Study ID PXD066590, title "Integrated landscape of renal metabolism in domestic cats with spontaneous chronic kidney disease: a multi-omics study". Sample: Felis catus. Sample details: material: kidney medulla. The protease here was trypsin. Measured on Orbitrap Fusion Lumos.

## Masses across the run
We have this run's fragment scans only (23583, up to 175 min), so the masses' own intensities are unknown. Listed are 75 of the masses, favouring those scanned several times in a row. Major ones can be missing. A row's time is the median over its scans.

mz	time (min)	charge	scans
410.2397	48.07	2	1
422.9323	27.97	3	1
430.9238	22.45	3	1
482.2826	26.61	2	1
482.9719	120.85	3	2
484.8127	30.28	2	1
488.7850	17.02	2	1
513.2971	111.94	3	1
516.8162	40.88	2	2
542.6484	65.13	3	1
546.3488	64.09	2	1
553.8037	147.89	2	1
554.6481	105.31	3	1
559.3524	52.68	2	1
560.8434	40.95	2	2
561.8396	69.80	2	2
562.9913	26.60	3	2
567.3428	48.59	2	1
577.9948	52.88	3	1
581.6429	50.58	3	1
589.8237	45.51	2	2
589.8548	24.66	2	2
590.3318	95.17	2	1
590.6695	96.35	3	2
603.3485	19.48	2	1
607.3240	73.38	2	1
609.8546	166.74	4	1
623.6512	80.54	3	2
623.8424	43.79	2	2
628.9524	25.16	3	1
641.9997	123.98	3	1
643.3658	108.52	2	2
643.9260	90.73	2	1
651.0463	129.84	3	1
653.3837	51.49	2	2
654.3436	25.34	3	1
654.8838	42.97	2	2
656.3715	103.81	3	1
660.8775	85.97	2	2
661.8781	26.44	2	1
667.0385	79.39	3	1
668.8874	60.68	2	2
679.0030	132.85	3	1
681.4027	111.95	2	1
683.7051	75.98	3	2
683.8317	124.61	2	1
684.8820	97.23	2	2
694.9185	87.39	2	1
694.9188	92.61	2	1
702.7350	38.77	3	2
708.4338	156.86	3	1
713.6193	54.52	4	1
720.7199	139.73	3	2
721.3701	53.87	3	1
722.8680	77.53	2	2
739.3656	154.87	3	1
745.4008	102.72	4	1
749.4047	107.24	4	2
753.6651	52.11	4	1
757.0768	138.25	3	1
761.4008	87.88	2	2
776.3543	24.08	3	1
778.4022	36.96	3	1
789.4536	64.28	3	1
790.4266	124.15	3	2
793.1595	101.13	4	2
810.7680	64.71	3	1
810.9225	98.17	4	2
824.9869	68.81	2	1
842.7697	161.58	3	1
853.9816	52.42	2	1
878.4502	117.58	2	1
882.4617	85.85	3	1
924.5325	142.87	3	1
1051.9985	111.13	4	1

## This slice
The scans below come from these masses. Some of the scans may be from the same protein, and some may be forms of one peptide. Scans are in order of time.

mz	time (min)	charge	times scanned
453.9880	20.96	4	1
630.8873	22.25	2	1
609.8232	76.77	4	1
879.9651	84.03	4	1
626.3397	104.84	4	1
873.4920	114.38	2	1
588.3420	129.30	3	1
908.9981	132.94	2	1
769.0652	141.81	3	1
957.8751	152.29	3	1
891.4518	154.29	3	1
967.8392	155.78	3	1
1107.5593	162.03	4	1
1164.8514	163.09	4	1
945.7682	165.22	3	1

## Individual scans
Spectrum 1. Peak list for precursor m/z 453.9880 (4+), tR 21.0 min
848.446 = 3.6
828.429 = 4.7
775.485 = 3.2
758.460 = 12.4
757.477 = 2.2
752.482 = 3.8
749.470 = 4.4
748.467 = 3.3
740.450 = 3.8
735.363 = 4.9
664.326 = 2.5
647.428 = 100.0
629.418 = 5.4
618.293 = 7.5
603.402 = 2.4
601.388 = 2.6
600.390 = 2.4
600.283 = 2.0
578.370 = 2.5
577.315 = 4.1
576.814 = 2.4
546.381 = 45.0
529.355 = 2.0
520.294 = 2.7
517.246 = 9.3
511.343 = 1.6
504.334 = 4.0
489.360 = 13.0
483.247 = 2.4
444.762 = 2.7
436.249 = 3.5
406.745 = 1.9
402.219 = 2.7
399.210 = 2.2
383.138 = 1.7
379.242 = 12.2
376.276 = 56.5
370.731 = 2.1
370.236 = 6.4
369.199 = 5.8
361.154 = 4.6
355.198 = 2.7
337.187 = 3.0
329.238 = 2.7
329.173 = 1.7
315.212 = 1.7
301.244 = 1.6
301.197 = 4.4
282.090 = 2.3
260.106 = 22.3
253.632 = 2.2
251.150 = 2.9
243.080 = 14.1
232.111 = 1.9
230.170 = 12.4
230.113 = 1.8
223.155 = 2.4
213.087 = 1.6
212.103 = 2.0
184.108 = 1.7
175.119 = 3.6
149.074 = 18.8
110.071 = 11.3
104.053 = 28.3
Best candidate: [TMT6plex]-GDDTPLHLAASHGHR
Estimated confidence: 0.90
Peak identities: 175.12 y1 | 369.20 y3 | 253.63 y4^2+ | 664.33 y6 | 735.36 y7 | 848.45 y8 | 329.17 y9^3+ | 402.22 b2 | 517.25 b3 | 618.29 b4 | 828.43 b6 | 483.25 b7^2+ | 600.28 b4-18 | 110.07 imm(H) | 230.17 tag ion

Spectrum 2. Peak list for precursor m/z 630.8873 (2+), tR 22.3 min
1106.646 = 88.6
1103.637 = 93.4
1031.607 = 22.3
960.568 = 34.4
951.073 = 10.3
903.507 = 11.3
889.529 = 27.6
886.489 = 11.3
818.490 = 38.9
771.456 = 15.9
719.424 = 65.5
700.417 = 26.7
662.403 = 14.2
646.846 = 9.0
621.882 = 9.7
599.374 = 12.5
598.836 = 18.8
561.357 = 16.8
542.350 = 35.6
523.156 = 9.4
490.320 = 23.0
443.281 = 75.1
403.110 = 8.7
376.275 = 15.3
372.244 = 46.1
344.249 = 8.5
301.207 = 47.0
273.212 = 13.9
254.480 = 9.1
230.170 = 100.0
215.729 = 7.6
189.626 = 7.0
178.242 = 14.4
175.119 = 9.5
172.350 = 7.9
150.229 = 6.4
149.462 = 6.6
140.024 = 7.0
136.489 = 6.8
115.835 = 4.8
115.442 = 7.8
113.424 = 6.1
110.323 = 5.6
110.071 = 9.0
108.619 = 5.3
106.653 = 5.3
Best candidate: [TMT6plex]-QLQTAGGK[TMT6plex]
Estimated confidence: 0.55
Peak identities: 376.28 y1 | 490.32 y3 | 561.36 y4 | 662.40 y5 | 599.37 b3 | 700.42 b4 | 771.46 b5 | 621.88 prec-18^2+ | 230.17 tag ion

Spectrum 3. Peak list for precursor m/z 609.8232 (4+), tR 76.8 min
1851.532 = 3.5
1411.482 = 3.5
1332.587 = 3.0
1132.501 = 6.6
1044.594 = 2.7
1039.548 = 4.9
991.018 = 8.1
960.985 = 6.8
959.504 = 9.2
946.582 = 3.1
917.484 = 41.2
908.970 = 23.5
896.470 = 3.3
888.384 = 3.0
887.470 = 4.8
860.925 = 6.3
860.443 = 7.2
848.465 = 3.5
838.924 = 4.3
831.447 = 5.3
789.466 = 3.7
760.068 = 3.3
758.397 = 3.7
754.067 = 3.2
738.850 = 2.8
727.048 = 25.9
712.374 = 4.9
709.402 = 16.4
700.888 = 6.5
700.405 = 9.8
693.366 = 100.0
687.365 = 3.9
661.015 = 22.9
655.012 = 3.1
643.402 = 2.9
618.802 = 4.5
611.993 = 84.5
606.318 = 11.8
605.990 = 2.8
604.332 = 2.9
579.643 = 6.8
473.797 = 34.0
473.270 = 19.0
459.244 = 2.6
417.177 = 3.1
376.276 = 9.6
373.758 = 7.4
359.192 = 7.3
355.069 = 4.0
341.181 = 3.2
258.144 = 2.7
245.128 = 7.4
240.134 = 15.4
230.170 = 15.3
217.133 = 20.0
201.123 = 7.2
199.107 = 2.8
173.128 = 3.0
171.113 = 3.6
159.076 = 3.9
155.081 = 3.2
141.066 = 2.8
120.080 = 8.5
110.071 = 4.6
Best candidate: GTVTPFPGFDERADAETLRK[TMT6plex]
Estimated confidence: 0.99
Peak identities: 376.28 y1 | 373.76 y4^2+ | 946.58 y6 | 473.80 y6^2+ | 709.40 y10^2+ | 473.27 y10^3+ | 579.64 y13^3+ | 917.48 y14^2+ | 611.99 y14^3+ | 991.02 y15^2+ | 661.02 y15^3+ | 1039.55 y16^2+ | 693.37 y16^3+ | 727.05 y17^3+ | 760.07 y18^3+ | 159.08 b2 | 258.14 b3 | 359.19 b4 | 1044.59 y7-17 | 700.89 y10-17^2+ | 758.40 y11-17^2+ | 831.45 y12-18^2+ | 860.44 y13-17^2+ | 908.97 y14-17^2+ | 141.07 b2-18 | 240.13 b3-18 | 341.18 b4-18 | 155.08 internal PG | 171.11 internal TP-28 | 173.13 internal TV-28 | 199.11 internal TP | 201.12 internal TV | 217.13 internal PF-28 | 245.13 internal PF | 417.18 internal PGFD | 120.08 imm(F) | 230.17 tag ion

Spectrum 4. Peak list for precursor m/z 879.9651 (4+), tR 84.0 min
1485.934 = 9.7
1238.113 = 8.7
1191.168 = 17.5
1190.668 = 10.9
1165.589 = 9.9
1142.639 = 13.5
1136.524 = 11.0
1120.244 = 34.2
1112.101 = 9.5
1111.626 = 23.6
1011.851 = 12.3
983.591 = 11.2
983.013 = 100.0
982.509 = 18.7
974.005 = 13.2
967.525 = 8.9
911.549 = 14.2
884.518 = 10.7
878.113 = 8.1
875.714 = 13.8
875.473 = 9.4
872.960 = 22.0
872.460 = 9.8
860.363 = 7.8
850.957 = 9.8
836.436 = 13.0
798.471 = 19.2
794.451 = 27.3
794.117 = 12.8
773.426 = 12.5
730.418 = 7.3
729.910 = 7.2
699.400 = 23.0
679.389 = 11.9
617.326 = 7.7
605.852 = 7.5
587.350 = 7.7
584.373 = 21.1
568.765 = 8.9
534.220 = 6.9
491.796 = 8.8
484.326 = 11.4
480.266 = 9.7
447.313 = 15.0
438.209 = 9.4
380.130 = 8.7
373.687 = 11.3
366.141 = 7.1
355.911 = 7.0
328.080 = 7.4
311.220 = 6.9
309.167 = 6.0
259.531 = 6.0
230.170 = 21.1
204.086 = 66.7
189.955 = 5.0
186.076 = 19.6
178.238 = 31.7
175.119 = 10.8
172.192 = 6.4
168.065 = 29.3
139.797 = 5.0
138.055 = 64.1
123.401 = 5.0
Best candidate: [TMT6plex]-SYHEEFNPPK[TMT6plex]EPMK[TMT6plex]DDITGEPLVR with an M+1 precursor
Estimated confidence: 0.70
Peak identities: 175.12 y1 | 484.33 y4 | 884.52 y8 | 1190.67 y17^2+ | 794.12 y17^3+ | 480.27 b2 | 617.33 b3 | 309.17 b3^2+ | 373.69 b4^2+ | 438.21 b5^2+ | 1136.52 b7 | 568.77 b7^2+ | 878.11 b16^3+ | 230.17 tag ion | 794.45 y17^3+ isotope | 1191.17 y17^2+ isotope

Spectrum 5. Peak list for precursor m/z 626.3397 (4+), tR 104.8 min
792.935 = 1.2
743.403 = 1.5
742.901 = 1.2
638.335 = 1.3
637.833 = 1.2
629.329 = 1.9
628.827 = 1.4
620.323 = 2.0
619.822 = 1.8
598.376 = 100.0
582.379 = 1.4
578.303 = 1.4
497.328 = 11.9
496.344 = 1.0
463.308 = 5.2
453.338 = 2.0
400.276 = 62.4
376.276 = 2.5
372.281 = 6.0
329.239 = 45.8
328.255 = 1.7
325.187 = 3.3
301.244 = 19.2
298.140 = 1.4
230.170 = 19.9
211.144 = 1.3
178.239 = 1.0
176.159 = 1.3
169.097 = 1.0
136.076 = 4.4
Best candidate: [TMT6plex]-LEAYHTQTTPLVEYYSK[TMT6plex] with an M+1 precursor
Estimated confidence: 0.80
Peak identities: 376.28 y1 | 463.31 y2 | 637.83 b9^2+ | 742.90 b11^2+ | 578.30 b8-18^2+ | 628.83 b9-18^2+ | 629.33 b9-17^2+ | 136.08 imm(Y) | 230.17 tag ion | 638.34 b9^2+ isotope | 743.40 b11^2+ isotope

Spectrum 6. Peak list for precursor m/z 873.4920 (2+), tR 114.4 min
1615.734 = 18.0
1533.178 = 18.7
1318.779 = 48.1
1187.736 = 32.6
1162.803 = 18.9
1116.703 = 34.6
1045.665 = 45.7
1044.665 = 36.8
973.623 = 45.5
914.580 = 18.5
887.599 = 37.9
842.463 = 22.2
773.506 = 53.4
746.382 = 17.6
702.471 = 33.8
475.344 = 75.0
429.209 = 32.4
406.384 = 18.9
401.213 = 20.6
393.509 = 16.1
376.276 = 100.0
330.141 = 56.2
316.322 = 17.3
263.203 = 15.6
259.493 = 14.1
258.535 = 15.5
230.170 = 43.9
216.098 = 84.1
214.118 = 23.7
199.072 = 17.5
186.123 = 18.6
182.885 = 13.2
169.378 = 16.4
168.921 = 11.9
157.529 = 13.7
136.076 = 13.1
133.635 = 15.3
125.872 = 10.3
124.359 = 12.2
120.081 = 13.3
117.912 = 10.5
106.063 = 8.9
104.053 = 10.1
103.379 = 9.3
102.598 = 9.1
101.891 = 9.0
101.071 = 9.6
Best candidate: SQNVMAAASIANIVK[TMT6plex]
Estimated confidence: 0.99
Peak identities: 376.28 y1 | 475.34 y2 | 702.47 y4 | 773.51 y5 | 973.62 y7 | 1044.67 y8 | 216.10 b2 | 330.14 b3 | 429.21 b4 | 199.07 b2-17 | 401.21 a4 | 186.12 internal NV-28 | 214.12 internal NV | 101.07 imm(Q) | 104.05 imm(M) | 230.17 tag ion | 1045.67 y8 isotope

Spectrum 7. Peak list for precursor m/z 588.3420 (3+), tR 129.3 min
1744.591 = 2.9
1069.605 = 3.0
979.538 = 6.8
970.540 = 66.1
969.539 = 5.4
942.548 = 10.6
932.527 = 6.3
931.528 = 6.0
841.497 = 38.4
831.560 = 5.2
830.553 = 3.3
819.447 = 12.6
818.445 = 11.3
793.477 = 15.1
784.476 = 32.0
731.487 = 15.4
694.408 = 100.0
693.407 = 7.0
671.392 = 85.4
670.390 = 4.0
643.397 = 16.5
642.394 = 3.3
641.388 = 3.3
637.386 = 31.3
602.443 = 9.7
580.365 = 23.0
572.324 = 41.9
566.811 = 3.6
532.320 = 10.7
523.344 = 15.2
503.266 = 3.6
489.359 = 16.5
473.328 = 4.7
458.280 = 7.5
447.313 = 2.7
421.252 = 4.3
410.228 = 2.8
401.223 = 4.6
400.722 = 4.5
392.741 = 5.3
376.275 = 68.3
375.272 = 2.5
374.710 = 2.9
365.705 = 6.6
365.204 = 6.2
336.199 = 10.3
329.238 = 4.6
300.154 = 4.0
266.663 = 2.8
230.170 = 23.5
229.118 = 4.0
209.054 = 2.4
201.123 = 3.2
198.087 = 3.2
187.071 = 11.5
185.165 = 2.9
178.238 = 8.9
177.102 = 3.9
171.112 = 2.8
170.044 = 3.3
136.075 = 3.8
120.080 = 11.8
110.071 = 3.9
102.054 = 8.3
Best candidate: [TMT6plex]-VENVLGEVGGGFK[TMT6plex]
Estimated confidence: 0.99
Peak identities: 376.28 y1 | 523.34 y2 | 580.37 y3 | 637.39 y4 | 694.41 y5 | 793.48 y6 | 979.54 y8 | 329.24 b1 | 458.28 b2 | 572.32 b3 | 671.39 b4 | 784.48 b5 | 841.50 b6 | 970.54 b7 | 1069.61 b8 | 643.40 a4 | 942.55 a7 | 171.11 internal LG | 187.07 internal GE | 201.12 internal EV-28 | 229.12 internal EV | 300.15 internal LGE | 102.05 imm(E) | 120.08 imm(F) | 230.17 tag ion

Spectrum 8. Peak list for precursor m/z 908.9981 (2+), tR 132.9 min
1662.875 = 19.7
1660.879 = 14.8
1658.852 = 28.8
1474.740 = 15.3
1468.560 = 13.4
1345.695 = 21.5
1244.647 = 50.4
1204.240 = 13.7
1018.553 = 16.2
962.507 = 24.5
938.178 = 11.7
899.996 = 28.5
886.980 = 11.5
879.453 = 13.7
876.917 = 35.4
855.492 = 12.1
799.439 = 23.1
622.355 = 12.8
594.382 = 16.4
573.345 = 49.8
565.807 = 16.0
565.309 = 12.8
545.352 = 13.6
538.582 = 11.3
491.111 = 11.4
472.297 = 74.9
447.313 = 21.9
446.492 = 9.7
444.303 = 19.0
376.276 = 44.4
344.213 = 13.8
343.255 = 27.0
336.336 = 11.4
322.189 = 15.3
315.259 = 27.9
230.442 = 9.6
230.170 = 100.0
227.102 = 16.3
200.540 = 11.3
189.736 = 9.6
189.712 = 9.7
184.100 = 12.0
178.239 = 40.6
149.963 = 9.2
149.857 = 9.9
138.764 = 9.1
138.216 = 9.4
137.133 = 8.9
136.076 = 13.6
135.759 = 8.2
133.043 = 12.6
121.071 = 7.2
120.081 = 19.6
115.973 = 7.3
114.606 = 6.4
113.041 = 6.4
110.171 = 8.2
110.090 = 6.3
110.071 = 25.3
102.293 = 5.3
Best candidate: [TMT6plex]-LETPEYFNFAK[TMT6plex]
Estimated confidence: 0.99
Peak identities: 376.28 y1 | 447.31 y2 | 594.38 y3 | 855.49 y5 | 1018.55 y6 | 1244.65 y8 | 1345.70 y9 | 1474.74 y10 | 343.26 b1 | 472.30 b2 | 573.35 b3 | 799.44 b5 | 962.51 b6 | 315.26 a1 | 444.30 a2 | 545.35 a3 | 900.00 prec-18^2+ | 227.10 internal PE | 120.08 imm(F) | 136.08 imm(Y) | 230.17 tag ion

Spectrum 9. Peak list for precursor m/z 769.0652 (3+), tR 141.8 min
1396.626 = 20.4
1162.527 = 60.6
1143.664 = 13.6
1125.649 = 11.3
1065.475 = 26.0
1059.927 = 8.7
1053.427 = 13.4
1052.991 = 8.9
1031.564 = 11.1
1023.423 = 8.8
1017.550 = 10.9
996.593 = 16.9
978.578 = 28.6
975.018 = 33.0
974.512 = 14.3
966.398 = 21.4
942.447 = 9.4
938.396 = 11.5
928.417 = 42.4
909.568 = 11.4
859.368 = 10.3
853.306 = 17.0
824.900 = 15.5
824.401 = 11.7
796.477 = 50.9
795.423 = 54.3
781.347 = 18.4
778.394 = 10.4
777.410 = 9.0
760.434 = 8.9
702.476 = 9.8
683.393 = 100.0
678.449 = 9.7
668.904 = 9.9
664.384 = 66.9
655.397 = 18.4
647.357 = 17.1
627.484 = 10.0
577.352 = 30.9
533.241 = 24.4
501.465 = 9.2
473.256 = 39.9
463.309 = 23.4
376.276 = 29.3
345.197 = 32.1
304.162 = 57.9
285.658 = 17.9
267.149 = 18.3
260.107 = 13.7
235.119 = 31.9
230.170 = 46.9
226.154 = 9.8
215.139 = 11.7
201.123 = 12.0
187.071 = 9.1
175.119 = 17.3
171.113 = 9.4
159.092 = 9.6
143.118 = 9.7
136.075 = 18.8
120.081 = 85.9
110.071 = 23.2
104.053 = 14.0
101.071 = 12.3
Best candidate: [TMT6plex]-N[Deamidated]GAPIILSFPHFYQADER
Estimated confidence: 0.99
Peak identities: 175.12 y1 | 304.16 y2 | 781.35 y6 | 928.42 y7 | 1065.48 y8 | 533.24 y8^2+ | 1162.53 y9 | 1396.63 y11 | 345.20 b1 | 473.26 b3 | 683.39 b5 | 796.48 b6 | 909.57 b7 | 996.59 b8 | 1143.66 b9 | 978.58 b8-18 | 1125.65 b9-18 | 655.40 a5 | 187.07 internal AD | 201.12 internal LS | 235.12 internal PH | 101.07 imm(Q) | 110.07 imm(H) | 120.08 imm(F) | 136.08 imm(Y) | 230.17 tag ion

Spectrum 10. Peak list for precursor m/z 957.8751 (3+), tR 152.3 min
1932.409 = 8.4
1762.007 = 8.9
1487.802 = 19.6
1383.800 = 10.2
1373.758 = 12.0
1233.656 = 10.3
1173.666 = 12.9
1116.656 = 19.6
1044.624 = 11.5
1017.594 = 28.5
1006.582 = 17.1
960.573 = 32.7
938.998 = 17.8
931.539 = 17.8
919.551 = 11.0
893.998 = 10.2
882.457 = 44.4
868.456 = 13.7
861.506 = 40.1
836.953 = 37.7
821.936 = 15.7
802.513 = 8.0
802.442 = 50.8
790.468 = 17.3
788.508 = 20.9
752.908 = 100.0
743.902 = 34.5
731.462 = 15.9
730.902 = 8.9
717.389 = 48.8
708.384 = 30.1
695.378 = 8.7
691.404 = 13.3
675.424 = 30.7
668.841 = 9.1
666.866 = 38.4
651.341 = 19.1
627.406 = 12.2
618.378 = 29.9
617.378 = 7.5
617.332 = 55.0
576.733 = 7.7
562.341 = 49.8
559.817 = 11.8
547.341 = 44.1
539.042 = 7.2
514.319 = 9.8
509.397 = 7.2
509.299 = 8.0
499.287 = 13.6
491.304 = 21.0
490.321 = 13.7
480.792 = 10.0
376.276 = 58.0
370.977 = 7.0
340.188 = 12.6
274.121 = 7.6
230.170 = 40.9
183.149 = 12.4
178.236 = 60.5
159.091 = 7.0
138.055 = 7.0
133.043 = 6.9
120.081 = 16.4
Best candidate: [TMT6plex]-GINIYAVGVGEANPLELEAIAGNK[TMT6plex] with an M+1 precursor
Estimated confidence: 0.99
Peak identities: 376.28 y1 | 490.32 y2 | 547.34 y3 | 618.38 y4 | 731.46 y5 | 802.51 y6 | 931.54 y7 | 1044.62 y8 | 1383.80 y11 | 514.32 b3 | 627.41 b4 | 790.47 b5 | 861.51 b6 | 960.57 b7 | 1017.59 b8 | 1116.66 b9 | 1173.67 b10 | 1373.76 b12 | 1487.80 b13 | 340.19 internal PLE | 230.17 tag ion

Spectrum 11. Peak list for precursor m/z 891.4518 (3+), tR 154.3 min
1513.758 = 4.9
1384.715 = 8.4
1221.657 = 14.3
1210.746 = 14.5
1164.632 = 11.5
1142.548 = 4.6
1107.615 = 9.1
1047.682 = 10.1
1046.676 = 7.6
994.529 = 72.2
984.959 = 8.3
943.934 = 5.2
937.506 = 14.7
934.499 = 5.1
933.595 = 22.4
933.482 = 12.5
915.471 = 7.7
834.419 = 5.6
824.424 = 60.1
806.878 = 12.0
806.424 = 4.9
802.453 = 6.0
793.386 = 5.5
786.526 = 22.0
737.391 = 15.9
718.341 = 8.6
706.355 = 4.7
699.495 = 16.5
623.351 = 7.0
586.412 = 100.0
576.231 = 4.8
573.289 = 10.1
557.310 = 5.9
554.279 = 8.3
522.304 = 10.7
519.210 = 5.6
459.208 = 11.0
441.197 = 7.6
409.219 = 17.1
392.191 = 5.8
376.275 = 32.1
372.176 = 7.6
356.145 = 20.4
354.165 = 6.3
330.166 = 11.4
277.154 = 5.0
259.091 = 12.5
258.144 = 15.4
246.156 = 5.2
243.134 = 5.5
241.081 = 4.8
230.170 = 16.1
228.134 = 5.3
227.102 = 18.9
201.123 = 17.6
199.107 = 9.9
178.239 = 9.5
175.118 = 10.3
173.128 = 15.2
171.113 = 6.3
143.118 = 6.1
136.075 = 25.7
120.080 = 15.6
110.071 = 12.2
Best candidate: SLGLFGMQVPEEYGGLGLSNTLYAR
Estimated confidence: 0.99
Peak identities: 175.12 y1 | 246.16 y2 | 409.22 y3 | 522.30 y4 | 623.35 y5 | 737.39 y6 | 824.42 y7 | 937.51 y8 | 994.53 y9 | 1107.62 y10 | 1164.63 y11 | 1221.66 y12 | 1384.72 y13 | 1513.76 y14 | 201.12 b2 | 258.14 b3 | 706.36 b7 | 834.42 b8 | 933.48 b9 | 392.19 y3-17 | 806.42 y7-18 | 557.31 b6-18 | 915.47 b9-18 | 1142.55 b11-17 | 173.13 a2 | 143.12 internal LG-28 | 171.11 internal LG | 199.11 internal PE-28 | 227.10 internal PE | 228.13 internal QV | 241.08 internal EE-18 | 259.09 internal EE | 277.15 internal LY | 356.15 internal PEE | 519.21 internal PEEY | 576.23 internal PEEYG | 120.08 imm(F) | 136.08 imm(Y)

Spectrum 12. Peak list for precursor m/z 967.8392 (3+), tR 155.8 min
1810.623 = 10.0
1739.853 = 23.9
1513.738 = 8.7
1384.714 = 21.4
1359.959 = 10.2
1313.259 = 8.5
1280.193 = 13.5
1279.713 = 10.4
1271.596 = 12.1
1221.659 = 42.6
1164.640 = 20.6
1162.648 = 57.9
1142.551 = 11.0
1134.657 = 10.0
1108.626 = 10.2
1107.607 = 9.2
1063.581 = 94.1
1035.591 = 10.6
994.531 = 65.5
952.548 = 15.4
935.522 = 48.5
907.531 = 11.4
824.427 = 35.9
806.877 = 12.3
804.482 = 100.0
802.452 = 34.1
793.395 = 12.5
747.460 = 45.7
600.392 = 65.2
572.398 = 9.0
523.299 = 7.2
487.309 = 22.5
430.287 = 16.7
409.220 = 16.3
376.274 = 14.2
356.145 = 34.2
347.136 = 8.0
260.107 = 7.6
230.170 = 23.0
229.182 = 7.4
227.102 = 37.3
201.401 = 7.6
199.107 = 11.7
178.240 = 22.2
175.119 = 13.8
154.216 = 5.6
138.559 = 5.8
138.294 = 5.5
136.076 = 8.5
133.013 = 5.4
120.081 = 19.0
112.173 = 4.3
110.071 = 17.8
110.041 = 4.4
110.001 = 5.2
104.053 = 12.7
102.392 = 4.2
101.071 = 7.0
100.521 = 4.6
Relative to scan 11, the neutral mass is about 229.16 Da heavier. The peaks in common include scan 11's y1, y3, y7, y9, y10, y11, y12 and y13. Moved by the same mass: that scan's b2 to 430.29, b3 to 487.31, b7 to 935.52, b8 to 1063.58, b9 to 1162.65.
Best candidate: [TMT6plex]-SLGLFGMQVPEEYGGLGLSNTLYAR
Estimated confidence: 0.99
Peak identities: 175.12 y1 | 409.22 y3 | 824.43 y7 | 994.53 y9 | 1107.61 y10 | 1164.64 y11 | 1221.66 y12 | 1384.71 y13 | 1739.85 y16 | 430.29 b2 | 487.31 b3 | 600.39 b4 | 747.46 b5 | 804.48 b6 | 935.52 b7 | 1063.58 b8 | 1162.65 b9 | 1142.55 y21-18^2+ | 572.40 a4 | 907.53 a7 | 1035.59 a8 | 1134.66 a9 | 199.11 internal PE-28 | 227.10 internal PE | 260.11 internal MQ | 356.15 internal PEE | 101.07 imm(Q) | 104.05 imm(M) | 120.08 imm(F) | 136.08 imm(Y) | 230.17 tag ion

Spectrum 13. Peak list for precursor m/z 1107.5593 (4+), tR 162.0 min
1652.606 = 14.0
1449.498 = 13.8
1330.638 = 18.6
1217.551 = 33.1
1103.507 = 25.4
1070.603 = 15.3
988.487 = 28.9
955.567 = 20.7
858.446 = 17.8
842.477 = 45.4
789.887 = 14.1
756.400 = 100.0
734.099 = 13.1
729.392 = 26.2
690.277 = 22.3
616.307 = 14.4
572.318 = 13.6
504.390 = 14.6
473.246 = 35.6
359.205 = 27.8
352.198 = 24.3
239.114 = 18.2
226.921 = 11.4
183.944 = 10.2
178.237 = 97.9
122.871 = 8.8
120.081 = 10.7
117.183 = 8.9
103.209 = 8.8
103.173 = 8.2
Best candidate: THLYTLILNPDNSFEILVDQSVVNSGNLLNDMTPSVNPSR
Estimated confidence: 0.90
Peak identities: 359.21 y3 | 473.25 y4 | 572.32 y5 | 756.40 y7 | 988.49 y9 | 1103.51 y10 | 1217.55 y11 | 1330.64 y12 | 239.11 b2 | 352.20 b3 | 616.31 b5 | 729.39 b6 | 842.48 b7 | 955.57 b8 | 690.28 internal PDNSFE | 120.08 imm(F)

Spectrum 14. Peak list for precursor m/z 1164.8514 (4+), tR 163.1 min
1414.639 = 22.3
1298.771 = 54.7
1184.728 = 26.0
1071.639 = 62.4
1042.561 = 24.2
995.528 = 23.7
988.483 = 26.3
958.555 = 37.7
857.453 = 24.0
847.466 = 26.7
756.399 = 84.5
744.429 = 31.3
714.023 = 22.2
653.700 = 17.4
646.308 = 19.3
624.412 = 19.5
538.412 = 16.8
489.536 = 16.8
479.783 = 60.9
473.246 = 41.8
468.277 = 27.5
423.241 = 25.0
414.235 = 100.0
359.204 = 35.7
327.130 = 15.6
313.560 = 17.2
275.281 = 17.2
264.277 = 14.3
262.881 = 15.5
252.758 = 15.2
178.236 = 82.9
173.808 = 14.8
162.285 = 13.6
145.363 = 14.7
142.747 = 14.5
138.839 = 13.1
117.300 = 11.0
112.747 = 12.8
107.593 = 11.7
Relative to scan 13, this peptide measures about 229.17 Da heavier. Shared peaks include that scan's y3, y4, y7 and y9. Moved by the same mass: scan 13's b2 to 468.28, b6 to 958.56, b7 to 1071.64, b8 to 1184.73.
Best candidate: [TMT6plex]-THLYTLILNPDNSFEILVDQSVVNSGNLLNDMTPSVNPSR
Estimated confidence: 0.90
Peak identities: 359.20 y3 | 473.25 y4 | 756.40 y7 | 857.45 y8 | 988.48 y9 | 468.28 b2 | 744.43 b4 | 423.24 b5^2+ | 958.56 b6 | 479.78 b6^2+ | 1071.64 b7 | 1184.73 b8 | 1298.77 b9 | 414.24 b5-18^2+ | 847.47 b13-18^2+ | 1042.56 b16-17^2+ | 327.13 internal NPD

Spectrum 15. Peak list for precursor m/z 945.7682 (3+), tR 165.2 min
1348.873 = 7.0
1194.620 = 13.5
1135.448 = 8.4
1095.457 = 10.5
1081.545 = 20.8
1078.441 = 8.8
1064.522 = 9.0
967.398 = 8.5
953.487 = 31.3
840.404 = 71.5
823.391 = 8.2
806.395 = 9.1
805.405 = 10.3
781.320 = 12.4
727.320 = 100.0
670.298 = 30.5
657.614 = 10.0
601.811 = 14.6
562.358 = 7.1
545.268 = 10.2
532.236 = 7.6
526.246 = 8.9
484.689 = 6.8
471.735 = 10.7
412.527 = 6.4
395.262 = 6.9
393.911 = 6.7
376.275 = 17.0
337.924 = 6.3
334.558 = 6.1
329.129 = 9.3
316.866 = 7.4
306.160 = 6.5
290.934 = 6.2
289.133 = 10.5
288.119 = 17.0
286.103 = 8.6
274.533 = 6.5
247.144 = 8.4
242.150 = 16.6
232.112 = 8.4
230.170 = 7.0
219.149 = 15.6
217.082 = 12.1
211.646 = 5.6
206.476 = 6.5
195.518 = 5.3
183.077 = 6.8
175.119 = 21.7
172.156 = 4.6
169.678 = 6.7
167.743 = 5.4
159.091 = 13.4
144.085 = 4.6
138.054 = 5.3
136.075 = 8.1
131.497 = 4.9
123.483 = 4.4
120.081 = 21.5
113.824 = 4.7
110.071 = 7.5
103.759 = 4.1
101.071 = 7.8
Best candidate: VFSSEC[Carbamidomethyl]AWQC[Carbamidomethyl]VSEALQILGGSGYMR
Estimated confidence: 0.99
Peak identities: 175.12 y1 | 306.16 y2 | 526.25 y4 | 670.30 y6 | 727.32 y7 | 840.40 y8 | 953.49 y9 | 1081.55 y10 | 1194.62 y11 | 247.14 b2 | 781.32 b7 | 967.40 b8 | 1095.46 b9 | 289.13 y2-17 | 1064.52 y10-17 | 532.24 b5-18 | 219.15 a2 | 217.08 internal SE | 242.15 internal LQ | 288.12 internal SEA | 101.07 imm(Q) | 120.08 imm(F) | 136.08 imm(Y) | 159.09 imm(W)

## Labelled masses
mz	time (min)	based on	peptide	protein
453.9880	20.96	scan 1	[TMT6plex]-GDDTPLHLAASHGHR	ILK
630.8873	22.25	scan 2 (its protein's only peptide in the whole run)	[TMT6plex]-QLQTAGGK[TMT6plex] (uncertain)	DYNC2H1, if the peptide is right (rests on one peptide)
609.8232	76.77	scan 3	GTVTPFPGFDERADAETLRK[TMT6plex]	ANXA5
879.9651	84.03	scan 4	[TMT6plex]-SYHEEFNPPK[TMT6plex]EPMK[TMT6plex]DDITGEPLVR with an M+1 precursor (uncertain)	AK2, if the peptide is right
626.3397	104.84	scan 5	[TMT6plex]-LEAYHTQTTPLVEYYSK[TMT6plex] with an M+1 precursor (uncertain)	AK2, if the peptide is right
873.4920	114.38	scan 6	SQNVMAAASIANIVK[TMT6plex]	TCP1
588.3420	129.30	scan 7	[TMT6plex]-VENVLGEVGGGFK[TMT6plex]	ACAD9
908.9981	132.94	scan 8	[TMT6plex]-LETPEYFNFAK[TMT6plex]	ACSM3
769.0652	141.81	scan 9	[TMT6plex]-N[Deamidated]GAPIILSFPHFYQADER	SCARB2
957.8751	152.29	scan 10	[TMT6plex]-GINIYAVGVGEANPLELEAIAGNK[TMT6plex] with an M+1 precursor	COL6A6
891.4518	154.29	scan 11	SLGLFGMQVPEEYGGLGLSNTLYAR	ACAD9
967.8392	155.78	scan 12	[TMT6plex]-SLGLFGMQVPEEYGGLGLSNTLYAR	ACAD9
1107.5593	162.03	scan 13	THLYTLILNPDNSFEILVDQSVVNSGNLLNDMTPSVNPSR	CANX
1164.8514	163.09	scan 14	[TMT6plex]-THLYTLILNPDNSFEILVDQSVVNSGNLLNDMTPSVNPSR	CANX
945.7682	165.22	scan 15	VFSSEC[Carbamidomethyl]AWQC[Carbamidomethyl]VSEALQILGGSGYMR	ACAD9

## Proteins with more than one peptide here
- Scans 7, 11, 12 and 15: 3 peptides of Acyl-CoA dehydrogenase family member 9 (ACAD9, A0ABI7WV79). These scans cover residues 103-127, 282-294 and 384-408 of its 621 residues.